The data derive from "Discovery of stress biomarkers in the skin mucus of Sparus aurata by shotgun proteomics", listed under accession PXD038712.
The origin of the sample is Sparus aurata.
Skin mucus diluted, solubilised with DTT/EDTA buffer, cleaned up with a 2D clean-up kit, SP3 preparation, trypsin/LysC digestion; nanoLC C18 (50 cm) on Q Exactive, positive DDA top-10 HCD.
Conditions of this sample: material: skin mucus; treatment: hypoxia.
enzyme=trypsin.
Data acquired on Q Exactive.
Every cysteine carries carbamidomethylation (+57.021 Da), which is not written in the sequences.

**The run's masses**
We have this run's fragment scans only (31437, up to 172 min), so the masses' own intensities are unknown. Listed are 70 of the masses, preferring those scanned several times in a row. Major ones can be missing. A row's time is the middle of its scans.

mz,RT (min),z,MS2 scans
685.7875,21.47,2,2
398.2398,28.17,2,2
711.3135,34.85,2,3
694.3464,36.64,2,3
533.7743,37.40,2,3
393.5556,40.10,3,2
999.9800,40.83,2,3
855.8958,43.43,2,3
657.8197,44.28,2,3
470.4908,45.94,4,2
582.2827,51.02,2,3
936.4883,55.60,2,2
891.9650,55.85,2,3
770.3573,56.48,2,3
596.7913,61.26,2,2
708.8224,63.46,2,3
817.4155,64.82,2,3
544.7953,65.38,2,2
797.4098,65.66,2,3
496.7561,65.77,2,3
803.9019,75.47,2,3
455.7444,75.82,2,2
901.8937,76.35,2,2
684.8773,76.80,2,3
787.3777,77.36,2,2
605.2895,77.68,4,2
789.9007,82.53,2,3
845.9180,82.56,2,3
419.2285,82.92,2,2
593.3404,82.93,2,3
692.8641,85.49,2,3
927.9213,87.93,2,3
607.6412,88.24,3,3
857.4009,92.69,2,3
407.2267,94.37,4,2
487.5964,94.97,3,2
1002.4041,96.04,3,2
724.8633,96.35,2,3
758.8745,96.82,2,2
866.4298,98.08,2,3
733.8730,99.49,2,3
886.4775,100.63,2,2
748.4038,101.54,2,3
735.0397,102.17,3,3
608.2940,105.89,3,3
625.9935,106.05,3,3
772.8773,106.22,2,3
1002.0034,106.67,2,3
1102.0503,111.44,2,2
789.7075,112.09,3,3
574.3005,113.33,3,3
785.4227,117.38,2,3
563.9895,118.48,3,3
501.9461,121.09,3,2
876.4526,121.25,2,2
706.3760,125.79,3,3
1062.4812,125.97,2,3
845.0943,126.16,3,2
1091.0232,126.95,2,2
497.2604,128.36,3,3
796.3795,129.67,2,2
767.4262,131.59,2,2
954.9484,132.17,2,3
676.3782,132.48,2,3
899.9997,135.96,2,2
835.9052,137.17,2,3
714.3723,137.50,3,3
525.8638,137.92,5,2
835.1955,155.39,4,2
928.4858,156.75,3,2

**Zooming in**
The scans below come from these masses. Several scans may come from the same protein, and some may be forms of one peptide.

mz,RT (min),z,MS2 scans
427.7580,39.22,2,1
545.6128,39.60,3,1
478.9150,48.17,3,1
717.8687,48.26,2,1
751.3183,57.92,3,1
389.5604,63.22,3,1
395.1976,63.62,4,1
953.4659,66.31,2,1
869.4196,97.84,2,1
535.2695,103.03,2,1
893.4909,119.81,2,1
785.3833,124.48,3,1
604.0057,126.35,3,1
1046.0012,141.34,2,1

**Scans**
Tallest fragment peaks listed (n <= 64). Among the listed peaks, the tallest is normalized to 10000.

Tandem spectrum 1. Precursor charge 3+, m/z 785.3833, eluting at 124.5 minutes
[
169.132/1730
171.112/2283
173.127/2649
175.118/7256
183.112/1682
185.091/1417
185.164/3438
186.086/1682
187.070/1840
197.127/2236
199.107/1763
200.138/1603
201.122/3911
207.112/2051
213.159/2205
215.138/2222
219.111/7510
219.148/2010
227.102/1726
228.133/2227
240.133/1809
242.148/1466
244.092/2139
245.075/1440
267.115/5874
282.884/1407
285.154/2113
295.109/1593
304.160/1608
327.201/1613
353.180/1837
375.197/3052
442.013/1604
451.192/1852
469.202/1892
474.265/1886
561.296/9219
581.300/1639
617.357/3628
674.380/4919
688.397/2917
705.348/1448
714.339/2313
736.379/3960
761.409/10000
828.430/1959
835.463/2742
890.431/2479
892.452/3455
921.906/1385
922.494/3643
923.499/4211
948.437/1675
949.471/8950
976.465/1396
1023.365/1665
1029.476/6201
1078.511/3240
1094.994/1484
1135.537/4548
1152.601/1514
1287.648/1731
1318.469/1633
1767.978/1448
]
Annotation: 175.118 y1 +R, 304.160 y2 +E, 375.197 y3 +A, 474.265 y4 +V, 561.296 y5 +S, 674.380 y6 +L, 761.409 y7 +S, 892.452 y8 +M, 949.471 y9 +G, 1078.511 y10 +E, 1135.537 y11 +G, 186.086 b2 +QG, 285.154 b3 +V, 469.202 b5-NH3, 581.300 b6-H2O, 244.092 GEG internal
Peptide call: QGVNSIFVN(deam)GTTGEGMSLSVAER
Estimated probability: 85%
Not ruled out: QGVNSIFVNGTTGEGMSLSVAER isolated at M+1 (prob. 5%)
The extra dalton could be deamidation or an isotope peak.
From: N-acetylneuraminate lyase (npl, A0A671X4G8)

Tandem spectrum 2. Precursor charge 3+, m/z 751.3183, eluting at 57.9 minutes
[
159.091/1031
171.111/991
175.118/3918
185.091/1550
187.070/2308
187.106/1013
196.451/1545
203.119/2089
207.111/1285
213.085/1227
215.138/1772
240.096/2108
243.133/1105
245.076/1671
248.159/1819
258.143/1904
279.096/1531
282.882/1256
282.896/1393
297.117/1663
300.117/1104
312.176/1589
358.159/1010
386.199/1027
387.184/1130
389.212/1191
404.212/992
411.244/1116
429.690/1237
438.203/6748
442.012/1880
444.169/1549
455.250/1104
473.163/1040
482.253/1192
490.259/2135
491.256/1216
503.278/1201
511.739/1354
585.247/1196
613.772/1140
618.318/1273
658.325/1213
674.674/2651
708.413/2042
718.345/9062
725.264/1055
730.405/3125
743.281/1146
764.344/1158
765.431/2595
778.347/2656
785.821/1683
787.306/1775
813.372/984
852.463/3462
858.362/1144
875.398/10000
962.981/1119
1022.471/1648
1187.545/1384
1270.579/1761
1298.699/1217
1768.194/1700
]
Annotation: 389.212 y3 +NQK, 490.259 y4 +T, 618.318 y5 +Q, 778.347 y6 +C, 875.398 y7 +P, 438.203 y7 2+, 1022.471 y8 +F, 511.739 y8 2+, 444.169 b4, 743.281 b7 +PDS, 258.143 y2-NH3, 429.690 y7-NH3 2+, 240.096 b2-H2O, 297.117 b3-H2O, 725.264 b7-H2O, 300.117 PDS internal, 585.247 PDSVAD internal
Peptide call: EQGEPDSVADSDFPCQTNQK
Estimated probability: 90%
Not ruled out: none found
From: Kinesin family member 13B (KIF13B, A0A671XLT9)

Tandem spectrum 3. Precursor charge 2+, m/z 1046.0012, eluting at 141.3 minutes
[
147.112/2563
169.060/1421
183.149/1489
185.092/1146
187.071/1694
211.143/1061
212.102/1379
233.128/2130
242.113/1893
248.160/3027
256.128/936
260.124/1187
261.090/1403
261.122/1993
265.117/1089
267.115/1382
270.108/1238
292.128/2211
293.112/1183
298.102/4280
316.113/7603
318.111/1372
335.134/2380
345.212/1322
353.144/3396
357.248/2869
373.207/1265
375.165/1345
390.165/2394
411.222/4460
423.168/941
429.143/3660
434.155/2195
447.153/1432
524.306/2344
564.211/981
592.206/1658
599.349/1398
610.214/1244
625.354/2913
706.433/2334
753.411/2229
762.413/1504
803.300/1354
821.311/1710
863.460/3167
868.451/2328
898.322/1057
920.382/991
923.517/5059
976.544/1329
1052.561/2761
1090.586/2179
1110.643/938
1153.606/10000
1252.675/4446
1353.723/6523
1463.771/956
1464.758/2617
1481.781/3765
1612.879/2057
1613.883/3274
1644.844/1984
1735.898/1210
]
Annotation: 147.112 y1 +K, 248.160 y2 +T, 411.222 y3 +Y, 524.306 y4 +L, 625.354 y5 +T, 753.411 y6 +Q, 923.517 y8 +GL, 1052.561 y9 +E, 1153.606 y10 +T, 1252.675 y11 +V, 1353.723 y12 +T, 1481.781 y13 +Q, 1644.844 y14 +Y, 187.071 b2 +EG, 316.113 b3 +E, 447.153 b4 +M, 610.214 b5 +Y, 1463.771 y13-H2O, 1464.758 y13-NH3, 169.060 b2-H2O, 298.102 b3-H2O, 429.143 b4-H2O, 592.206 b5-H2O, 821.311 b7-H2O, 920.382 b8-H2O, 261.090 EM internal, 265.117 YT internal, 292.128 YQ internal, 318.111 GEM internal, 423.168 MYQ internal
Peptide call: EGEMYQTVTEGLQTLYTK
Estimated probability: 99%
Not ruled out: none found
From: EH-domain containing 4 (ehd4, A0A671V8X3)
Probable co-eluting peptide: DGSCSVEYIPYEPGTYNLNITYGGQPIK (3+), giving 357.248 y3, 599.349 y6, 762.413 y7, 863.460 y8, 898.322 b8, 976.544 y9, 1090.586 y10, 1735.898 y16

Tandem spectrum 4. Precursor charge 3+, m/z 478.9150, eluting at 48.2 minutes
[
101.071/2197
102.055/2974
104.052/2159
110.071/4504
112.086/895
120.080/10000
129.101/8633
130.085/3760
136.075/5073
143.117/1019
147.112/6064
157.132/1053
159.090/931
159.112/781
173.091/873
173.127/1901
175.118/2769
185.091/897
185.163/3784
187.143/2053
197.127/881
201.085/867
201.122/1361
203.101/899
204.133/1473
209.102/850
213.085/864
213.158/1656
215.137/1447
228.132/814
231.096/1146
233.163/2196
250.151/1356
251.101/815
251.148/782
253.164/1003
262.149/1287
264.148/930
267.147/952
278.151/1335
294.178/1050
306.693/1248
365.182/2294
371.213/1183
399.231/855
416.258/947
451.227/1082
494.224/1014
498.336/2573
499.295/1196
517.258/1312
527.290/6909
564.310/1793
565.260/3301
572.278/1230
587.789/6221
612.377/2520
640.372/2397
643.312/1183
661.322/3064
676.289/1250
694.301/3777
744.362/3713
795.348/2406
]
Annotation: 147.112 y1 +K, 278.151 y2 +M, 365.182 y3 +S, 494.224 y4 +E, 565.260 y5 +A, 694.301 y6 +E, 795.348 y7 +T, 661.322 y11 2+, 399.231 b3 +LRE, 527.290 b4 +Q, 264.148 b4 2+, 640.372 b5 +L, 371.213 b6 2+ +T, 129.101 y1-H2O, 130.085 y1-NH3, 676.289 y6-H2O, 253.164 b2-NH3, 499.295 a4, 612.377 a5, 101.071 Q immonium, 102.055 E immonium, 104.052 M immonium, 112.086 R-NH3 immonium
Peptide call: LREQLTEAESMK
Estimated probability: 99%
Not ruled out: none found
From: Kinesin family member 13B (KIF13B, A0A671XLT9)

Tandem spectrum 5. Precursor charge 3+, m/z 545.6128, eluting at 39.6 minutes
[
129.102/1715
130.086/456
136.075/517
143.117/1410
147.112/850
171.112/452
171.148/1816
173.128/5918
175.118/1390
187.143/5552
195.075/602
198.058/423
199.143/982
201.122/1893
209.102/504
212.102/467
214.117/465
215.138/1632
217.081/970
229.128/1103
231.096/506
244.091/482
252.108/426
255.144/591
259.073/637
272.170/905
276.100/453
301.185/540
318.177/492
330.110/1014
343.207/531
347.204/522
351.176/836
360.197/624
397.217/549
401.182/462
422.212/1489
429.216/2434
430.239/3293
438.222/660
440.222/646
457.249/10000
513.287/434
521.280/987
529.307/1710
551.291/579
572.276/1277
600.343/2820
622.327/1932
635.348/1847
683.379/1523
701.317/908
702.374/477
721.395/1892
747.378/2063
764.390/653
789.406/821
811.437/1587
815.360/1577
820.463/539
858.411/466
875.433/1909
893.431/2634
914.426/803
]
Annotation: 175.118 y1 +R, 360.197 y3 +NA, 457.249 y4 +P, 229.128 y4 2+, 572.276 y5 +D, 701.317 y6 +E, 815.360 y7 +N, 914.426 y8 +V, 201.122 b2 +SI, 551.291 b5 +VNH, 622.327 b6 +A, 721.395 b7 +V, 820.463 b8 +V, 440.222 y4-NH3, 173.128 a2, 351.176 VNH internal, 422.212 VNHA internal
Peptide call: SIVNHAVVNEDPNAR
Estimated probability: 99%
Not ruled out: none found
From: Kinesin family member 13B (KIF13B, A0A671XLT9)
Probable co-eluting peptide: TLQM(ox)AVSAPR (2+), giving 215.138 b2, 272.170 y2, 343.207 y3, 430.239 y4, 529.307 y5, 600.343 y6, 747.378 y7, 875.433 y8

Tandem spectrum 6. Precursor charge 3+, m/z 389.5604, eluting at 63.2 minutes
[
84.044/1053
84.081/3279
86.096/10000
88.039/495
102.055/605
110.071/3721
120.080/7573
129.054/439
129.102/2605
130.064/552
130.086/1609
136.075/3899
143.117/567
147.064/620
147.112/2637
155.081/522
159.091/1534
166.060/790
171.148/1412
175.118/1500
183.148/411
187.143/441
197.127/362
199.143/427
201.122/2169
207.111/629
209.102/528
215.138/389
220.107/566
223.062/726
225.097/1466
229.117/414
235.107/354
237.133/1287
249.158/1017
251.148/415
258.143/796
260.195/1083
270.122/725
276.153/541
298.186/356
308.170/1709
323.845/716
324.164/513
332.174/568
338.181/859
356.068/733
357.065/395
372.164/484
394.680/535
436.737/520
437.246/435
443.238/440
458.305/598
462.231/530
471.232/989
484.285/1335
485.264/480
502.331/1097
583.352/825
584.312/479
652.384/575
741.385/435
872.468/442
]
Annotation: 147.112 y1 +K, 260.195 y2 +L, 484.285 y4 +SH, 583.352 y5 +V, 237.133 b2 +VH, 308.170 b3 +A, 471.232 b4 +Y, 584.312 b5 +I, 129.102 y1-H2O, 130.086 y1-NH3, 443.238 a4, 324.164 VSH internal, 338.181 SHL internal, 372.164 HAY internal, 437.246 IVSH internal, 84.081 K-NH3 immonium, 86.096 L/I immonium, 110.071 H immonium, 136.075 Y immonium
Peptide call: VHAYIVSHLK
Estimated probability: 99%
Not ruled out: none found
From: EH-domain containing 4 (ehd4, A0A671V8X3)

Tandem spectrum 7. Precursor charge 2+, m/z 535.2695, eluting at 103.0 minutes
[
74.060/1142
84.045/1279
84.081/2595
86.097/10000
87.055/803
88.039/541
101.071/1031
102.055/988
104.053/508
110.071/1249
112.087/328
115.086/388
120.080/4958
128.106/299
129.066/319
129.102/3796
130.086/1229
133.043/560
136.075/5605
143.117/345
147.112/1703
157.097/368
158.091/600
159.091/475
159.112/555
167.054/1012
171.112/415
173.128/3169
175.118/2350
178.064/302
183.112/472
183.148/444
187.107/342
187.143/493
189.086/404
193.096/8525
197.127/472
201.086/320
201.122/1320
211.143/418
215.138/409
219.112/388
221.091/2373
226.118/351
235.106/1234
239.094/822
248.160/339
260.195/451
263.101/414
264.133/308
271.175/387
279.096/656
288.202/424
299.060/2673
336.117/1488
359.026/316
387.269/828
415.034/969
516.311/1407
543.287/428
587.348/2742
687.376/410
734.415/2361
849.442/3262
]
Annotation: 175.118 y1 +R, 288.202 y2 +L, 387.269 y3 +V, 516.311 y4 +E, 587.348 y5 +A, 734.415 y6 +F, 849.442 y7 +D, 221.091 b2 +GY, 336.117 b3 +D, 158.091 y1-NH3, 271.175 y2-NH3, 193.096 a2, 201.086 AE internal, 219.112 FA internal, 235.106 DF-CO internal, 263.101 DF internal, 279.096 YD internal, 84.045 E-H2O immonium, 86.097 L/I immonium, 88.039 D immonium, 102.055 E immonium, 112.087 R-NH3 immonium, 120.080 F immonium, 136.075 Y immonium
Peptide call: GYDFAEVLR
Estimated probability: 99%
Not ruled out: none found
From: EH-domain containing 4 (ehd4, A0A671V8X3)

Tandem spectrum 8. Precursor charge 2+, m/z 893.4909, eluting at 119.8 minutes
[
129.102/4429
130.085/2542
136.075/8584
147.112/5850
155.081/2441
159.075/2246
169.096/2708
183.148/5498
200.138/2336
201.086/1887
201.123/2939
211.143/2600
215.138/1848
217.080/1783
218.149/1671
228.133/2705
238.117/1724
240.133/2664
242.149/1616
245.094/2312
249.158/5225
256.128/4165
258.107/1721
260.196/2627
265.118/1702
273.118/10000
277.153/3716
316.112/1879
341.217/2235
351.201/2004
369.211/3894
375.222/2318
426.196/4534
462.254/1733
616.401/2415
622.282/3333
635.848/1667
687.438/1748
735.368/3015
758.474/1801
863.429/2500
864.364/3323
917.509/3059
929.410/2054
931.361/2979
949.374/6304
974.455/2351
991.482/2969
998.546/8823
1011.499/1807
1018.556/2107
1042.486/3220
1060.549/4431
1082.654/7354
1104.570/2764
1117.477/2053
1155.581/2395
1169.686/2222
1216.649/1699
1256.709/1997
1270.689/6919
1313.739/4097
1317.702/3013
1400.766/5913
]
Annotation: 147.112 y1 +K, 218.149 y2 +A, 616.401 y6, 687.438 y7 +A, 758.474 y8 +A, 1082.654 y11 +PNL, 1169.686 y12 +S, 1256.709 y13 +S, 1313.739 y14 +G, 1400.766 y15 +S, 159.075 b2 +SA, 273.118 b3 +N, 129.102 y1-H2O, 130.085 y1-NH3, 200.138 y2-H2O, 201.123 y2-NH3
Peptide call: SANLSGSSPNLAALTALAK
Estimated probability: 99%
Not ruled out: none found
From: Kinesin family member 13B (KIF13B, A0A671XLT9)
Probable co-eluting peptide: PM(ox)LCGGTSEPAAADAEIQQLCDTVK (3+), giving 245.094 b2, 462.254 y4, 622.282 y5, 735.368 y6, 863.429 y7, 949.374 b9, 991.482 y8, 1104.570 y9

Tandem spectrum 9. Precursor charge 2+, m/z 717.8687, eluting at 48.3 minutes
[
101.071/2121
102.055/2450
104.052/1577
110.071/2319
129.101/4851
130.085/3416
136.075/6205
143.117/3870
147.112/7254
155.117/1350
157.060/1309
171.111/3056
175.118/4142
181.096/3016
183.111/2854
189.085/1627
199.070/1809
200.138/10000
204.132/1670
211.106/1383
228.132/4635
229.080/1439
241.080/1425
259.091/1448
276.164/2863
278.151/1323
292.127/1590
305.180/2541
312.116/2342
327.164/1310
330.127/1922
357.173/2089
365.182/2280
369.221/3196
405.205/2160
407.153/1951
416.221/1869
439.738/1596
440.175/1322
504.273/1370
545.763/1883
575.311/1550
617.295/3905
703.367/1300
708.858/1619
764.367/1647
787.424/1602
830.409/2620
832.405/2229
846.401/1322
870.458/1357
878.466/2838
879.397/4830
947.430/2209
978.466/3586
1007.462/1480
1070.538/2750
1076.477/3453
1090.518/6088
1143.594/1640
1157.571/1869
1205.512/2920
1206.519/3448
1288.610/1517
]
Same neutral mass as scan 4, in a different charge state and at about the same time. Shared peaks include scan 4's y1, y2 and y3.
Annotation: 147.112 y1 +K, 278.151 y2 +M, 365.182 y3 +S, 870.458 b7, 1070.538 b9 +AE, 1157.571 b10 +S, 1288.610 b11 +M, 129.101 y1-H2O, 130.085 y1-NH3, 708.858 precursor-H2O 2+, 101.071 Q immonium, 102.055 E immonium, 104.052 M immonium
Peptide call: LREQLTEAESMK
Estimated probability: 90%
Not ruled out: none found
From: Kinesin family member 13B (KIF13B, A0A671XLT9)
Probable co-eluting peptide: NLEEDEQAVETR (2+), giving 175.118 y1, 228.132 b2, 276.164 y2, 357.173 b3, 405.205 y3, 504.273 y4, 575.311 y5, 703.367 y6, 832.405 y7, 947.430 y8, 1076.477 y9, 1205.512 y10

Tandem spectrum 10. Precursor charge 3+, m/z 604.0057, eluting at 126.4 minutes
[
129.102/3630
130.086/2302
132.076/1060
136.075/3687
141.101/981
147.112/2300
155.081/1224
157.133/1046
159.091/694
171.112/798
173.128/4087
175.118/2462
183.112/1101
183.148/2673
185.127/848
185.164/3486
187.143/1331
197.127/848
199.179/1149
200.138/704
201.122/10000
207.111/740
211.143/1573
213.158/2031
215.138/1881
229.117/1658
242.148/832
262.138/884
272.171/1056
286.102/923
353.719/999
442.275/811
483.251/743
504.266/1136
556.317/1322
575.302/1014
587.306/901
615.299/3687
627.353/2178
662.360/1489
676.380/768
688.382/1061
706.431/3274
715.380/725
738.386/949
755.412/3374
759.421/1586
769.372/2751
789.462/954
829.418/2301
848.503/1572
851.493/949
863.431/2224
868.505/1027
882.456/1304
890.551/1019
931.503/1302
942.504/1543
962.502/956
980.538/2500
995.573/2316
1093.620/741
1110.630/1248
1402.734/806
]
Annotation: 175.118 y1 +R, 272.171 y2 +P, 442.275 y4 +GL, 556.317 y5 +N, 627.353 y6 +A, 755.412 y7 +Q, 715.380 b6, 829.418 b7 +N, 942.504 b8 +I, 738.386 y7-NH3
Peptide call: KLDCVVNILQANGLPR
Estimated probability: 99%
Not ruled out: none found
From: Kinesin family member 13B (KIF13B, A0A671XLT9)

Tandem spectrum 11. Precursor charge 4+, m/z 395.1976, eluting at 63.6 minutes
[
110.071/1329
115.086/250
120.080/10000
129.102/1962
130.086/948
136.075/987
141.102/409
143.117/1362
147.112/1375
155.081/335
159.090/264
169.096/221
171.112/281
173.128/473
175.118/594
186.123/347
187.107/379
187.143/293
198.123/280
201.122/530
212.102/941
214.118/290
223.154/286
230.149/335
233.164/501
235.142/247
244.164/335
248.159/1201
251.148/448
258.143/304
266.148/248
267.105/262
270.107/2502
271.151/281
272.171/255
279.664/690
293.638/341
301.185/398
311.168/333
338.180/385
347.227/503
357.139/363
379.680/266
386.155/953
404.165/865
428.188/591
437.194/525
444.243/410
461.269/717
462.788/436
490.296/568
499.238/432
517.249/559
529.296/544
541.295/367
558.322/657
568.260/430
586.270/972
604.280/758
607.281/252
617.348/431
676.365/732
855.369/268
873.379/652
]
Annotation: 147.112 y1 +K, 248.159 y2 +T, 347.227 y3 +V, 461.269 y4 +N, 558.322 y5 +P, 279.664 y5 2+, 267.105 b2 +EH, 404.165 b3 +H, 517.249 b4 +I, 604.280 b5 +S, 379.680 b7 2+ +PG, 873.379 b8 +D, 437.194 b8 2+, 129.102 y1-H2O, 130.086 y1-NH3, 230.149 y2-H2O, 444.243 y4-NH3, 541.295 y5-NH3, 271.151 y5-NH3 2+, 386.155 b3-H2O, 499.238 b4-H2O, 586.270 b5-H2O, 293.638 b5-H2O 2+, 855.369 b8-H2O, 428.188 b8-H2O 2+, 155.081 PG internal, 173.128 IS-CO internal, 186.123 NV-CO internal, 201.122 IS internal, 212.102 PN internal, 214.118 NV internal, 223.154 HI-CO internal, 251.148 HI internal, 270.107 PGD internal, 311.168 PNV internal, 338.180 HIS internal, 357.139 SPGD internal, 110.071 H immonium, 120.080 F immonium
Peptide call: EHHISPGDFPNVTK
Estimated probability: 99%
Not ruled out: none found
From: EH-domain containing 4 (ehd4, A0A671V8X3)

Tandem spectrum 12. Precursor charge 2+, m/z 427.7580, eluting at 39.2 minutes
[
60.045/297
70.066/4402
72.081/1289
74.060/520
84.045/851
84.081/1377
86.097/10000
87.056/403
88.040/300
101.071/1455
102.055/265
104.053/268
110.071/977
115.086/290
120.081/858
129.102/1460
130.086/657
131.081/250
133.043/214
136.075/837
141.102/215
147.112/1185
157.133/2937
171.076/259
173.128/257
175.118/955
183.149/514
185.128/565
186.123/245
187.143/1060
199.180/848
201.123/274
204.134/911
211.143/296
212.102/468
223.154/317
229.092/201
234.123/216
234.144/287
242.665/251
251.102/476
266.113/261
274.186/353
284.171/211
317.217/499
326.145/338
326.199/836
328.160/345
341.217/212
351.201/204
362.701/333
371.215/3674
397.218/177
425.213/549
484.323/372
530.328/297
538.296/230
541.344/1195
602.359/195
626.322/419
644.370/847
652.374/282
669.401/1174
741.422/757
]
Annotation: 147.112 y1 +K, 204.134 y2 +G, 317.217 y3 +L, 530.328 y5 +NV, 644.370 y6 +N, 741.422 y7 +P, 371.215 y7 2+, 211.143 b2 +LP, 538.296 b5 +NNV, 129.102 y1-H2O, 130.086 y1-NH3, 186.123 y2-H2O, 362.701 y7-NH3 2+, 183.149 a2, 212.102 PN internal, 229.092 NN internal, 326.145 PNN internal, 328.160 NNV internal, 425.213 PNNV internal, 70.066 P immonium, 72.081 V immonium, 84.081 K-NH3 immonium, 86.097 L/I immonium, 87.056 N immonium
Peptide call: LPNNVLGK
Estimated probability: 99%
Not ruled out: none found
From: EH-domain containing 4 (ehd4, A0A671V8X3)

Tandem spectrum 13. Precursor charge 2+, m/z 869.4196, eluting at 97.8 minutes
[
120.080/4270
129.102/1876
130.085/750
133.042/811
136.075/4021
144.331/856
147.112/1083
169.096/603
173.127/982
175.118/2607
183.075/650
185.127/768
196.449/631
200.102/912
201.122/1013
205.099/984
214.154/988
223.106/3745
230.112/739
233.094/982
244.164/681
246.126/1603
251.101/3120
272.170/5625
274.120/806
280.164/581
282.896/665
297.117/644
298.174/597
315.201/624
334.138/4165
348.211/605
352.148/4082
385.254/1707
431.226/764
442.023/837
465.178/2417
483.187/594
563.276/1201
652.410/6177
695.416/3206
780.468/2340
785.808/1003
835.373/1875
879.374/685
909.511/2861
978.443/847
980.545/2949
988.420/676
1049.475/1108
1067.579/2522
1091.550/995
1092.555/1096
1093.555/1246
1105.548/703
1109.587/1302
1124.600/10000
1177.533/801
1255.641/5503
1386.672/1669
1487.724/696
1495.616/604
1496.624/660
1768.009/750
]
Annotation: 175.118 y1 +R, 272.170 y2 +P, 385.254 y3 +I, 652.410 y6 +PGL, 780.468 y7 +Q, 909.511 y8 +E, 980.545 y9 +A, 1067.579 y10 +S, 1124.600 y11 +G, 1255.641 y12 +M, 1386.672 y13 +M, 1487.724 y14 +T, 251.101 b2 +SY, 352.148 b3 +T, 483.187 b4 +M, 233.094 b2-H2O, 334.138 b3-H2O, 465.178 b4-H2O, 223.106 a2, 136.075 Y immonium
Peptide call: SYTMMGSAEQPGLIPR
Estimated probability: 99%
Not ruled out: none found
From: Kinesin family member 13B (KIF13B, A0A671XLT9)

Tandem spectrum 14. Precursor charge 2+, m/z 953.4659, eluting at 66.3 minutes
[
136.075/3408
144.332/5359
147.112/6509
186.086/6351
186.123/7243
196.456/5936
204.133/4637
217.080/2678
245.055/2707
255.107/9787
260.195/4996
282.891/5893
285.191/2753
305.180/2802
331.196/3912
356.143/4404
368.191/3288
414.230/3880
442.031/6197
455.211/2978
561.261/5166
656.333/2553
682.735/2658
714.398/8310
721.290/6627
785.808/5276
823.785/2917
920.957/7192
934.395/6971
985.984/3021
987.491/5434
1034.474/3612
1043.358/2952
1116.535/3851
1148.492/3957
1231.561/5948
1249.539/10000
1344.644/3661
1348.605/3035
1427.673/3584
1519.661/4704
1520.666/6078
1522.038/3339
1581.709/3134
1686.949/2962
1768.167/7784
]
Annotation: nothing assigned
Peptide call: no peptide assigned

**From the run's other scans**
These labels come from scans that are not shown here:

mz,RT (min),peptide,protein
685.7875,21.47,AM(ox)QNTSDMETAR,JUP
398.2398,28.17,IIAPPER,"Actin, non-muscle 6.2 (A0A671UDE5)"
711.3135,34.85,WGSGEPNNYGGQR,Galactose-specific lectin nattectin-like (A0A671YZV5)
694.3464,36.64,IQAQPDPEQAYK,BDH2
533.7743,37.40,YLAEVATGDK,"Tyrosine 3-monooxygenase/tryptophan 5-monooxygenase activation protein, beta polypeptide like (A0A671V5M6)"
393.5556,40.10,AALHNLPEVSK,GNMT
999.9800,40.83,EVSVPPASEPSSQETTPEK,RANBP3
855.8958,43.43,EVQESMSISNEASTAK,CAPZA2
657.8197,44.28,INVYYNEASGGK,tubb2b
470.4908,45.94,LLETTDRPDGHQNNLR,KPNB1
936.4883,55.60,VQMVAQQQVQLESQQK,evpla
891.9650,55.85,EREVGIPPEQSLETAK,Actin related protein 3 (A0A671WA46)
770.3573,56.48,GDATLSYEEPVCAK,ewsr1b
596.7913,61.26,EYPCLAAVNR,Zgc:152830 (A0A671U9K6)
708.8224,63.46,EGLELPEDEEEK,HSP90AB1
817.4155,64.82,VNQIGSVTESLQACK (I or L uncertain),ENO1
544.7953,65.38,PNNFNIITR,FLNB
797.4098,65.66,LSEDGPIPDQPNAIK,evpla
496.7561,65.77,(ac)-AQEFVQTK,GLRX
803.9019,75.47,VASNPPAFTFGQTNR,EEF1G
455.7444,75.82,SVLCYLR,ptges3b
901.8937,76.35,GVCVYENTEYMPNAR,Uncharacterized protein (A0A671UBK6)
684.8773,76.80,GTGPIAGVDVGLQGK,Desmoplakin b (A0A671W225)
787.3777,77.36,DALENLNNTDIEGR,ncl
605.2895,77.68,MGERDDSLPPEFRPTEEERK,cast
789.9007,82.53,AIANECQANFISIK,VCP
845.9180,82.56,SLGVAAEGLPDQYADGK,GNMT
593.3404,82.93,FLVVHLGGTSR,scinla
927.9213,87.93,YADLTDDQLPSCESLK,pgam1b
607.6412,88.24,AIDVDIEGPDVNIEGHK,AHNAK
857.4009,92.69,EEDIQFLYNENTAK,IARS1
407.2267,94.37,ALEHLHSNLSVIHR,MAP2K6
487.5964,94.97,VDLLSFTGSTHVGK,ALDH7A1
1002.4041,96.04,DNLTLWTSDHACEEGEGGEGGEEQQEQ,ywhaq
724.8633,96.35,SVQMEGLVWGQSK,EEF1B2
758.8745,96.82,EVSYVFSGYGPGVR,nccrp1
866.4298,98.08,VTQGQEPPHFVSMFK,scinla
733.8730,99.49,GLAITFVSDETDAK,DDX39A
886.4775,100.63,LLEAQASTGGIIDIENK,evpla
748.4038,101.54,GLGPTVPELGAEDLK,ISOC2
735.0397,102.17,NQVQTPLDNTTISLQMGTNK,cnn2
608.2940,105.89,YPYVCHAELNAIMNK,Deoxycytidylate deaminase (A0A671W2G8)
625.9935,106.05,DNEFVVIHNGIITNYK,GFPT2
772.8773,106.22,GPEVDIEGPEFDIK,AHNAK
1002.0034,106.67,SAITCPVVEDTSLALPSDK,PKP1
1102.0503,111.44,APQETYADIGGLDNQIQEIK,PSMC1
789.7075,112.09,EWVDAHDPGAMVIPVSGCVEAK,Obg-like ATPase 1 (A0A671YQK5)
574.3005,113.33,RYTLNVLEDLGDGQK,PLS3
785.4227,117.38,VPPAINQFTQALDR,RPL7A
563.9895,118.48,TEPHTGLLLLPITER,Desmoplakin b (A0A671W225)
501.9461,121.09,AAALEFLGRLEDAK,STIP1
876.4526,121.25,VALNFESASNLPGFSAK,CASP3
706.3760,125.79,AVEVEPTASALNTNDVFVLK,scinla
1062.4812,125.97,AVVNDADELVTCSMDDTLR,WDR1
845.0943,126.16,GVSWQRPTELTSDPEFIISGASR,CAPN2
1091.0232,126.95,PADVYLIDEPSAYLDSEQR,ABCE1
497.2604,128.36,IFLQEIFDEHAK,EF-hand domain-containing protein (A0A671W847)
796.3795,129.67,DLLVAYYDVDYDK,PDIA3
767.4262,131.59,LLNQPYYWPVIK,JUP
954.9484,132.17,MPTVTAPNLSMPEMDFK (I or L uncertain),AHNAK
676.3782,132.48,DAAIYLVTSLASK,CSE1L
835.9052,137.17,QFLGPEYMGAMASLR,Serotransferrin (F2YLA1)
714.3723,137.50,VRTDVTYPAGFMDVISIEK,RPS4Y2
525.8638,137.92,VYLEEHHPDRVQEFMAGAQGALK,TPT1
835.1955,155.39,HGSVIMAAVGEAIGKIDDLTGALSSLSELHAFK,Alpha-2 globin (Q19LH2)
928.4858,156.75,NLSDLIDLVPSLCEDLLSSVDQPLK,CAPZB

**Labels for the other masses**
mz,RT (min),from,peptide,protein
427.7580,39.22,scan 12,LPNNVLGK,ehd4
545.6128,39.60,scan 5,SIVNHAVVNEDPNAR,KIF13B
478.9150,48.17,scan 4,LREQLTEAESMK,KIF13B
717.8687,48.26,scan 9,LREQLTEAESMK,KIF13B
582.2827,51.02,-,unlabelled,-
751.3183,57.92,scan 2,EQGEPDSVADSDFPCQTNQK,KIF13B
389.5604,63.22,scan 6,VHAYIVSHLK,ehd4
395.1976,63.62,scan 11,EHHISPGDFPNVTK,ehd4
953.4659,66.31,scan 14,unlabelled,-
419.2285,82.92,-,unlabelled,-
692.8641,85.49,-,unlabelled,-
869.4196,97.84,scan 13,SYTMMGSAEQPGLIPR,KIF13B
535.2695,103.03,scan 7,GYDFAEVLR,ehd4
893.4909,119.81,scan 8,SANLSGSSPNLAALTALAK,KIF13B
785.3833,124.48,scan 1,QGVNSIFVN(deam)GTTGEGMSLSVAER,npl
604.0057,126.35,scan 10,KLDCVVNILQANGLPR,KIF13B
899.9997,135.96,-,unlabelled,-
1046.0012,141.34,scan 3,EGEMYQTVTEGLQTLYTK,ehd4

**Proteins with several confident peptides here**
- Scans 2, 4, 5, 8, 9, 10 and 13: 6 peptides of Kinesin family member 13B (KIF13B, A0A671XLT9). These scans cover residues 115-130, 357-371, 383-394, 880-895, 1658-1677 and 2011-2029 of its 2050 residues.
- Scans 3, 6, 7, 11 and 12: 5 peptides of EH-domain containing 4 (ehd4, A0A671V8X3). These scans cover residues 15-32, 169-177, 307-316, 346-359 and 477-484 of its 546 residues.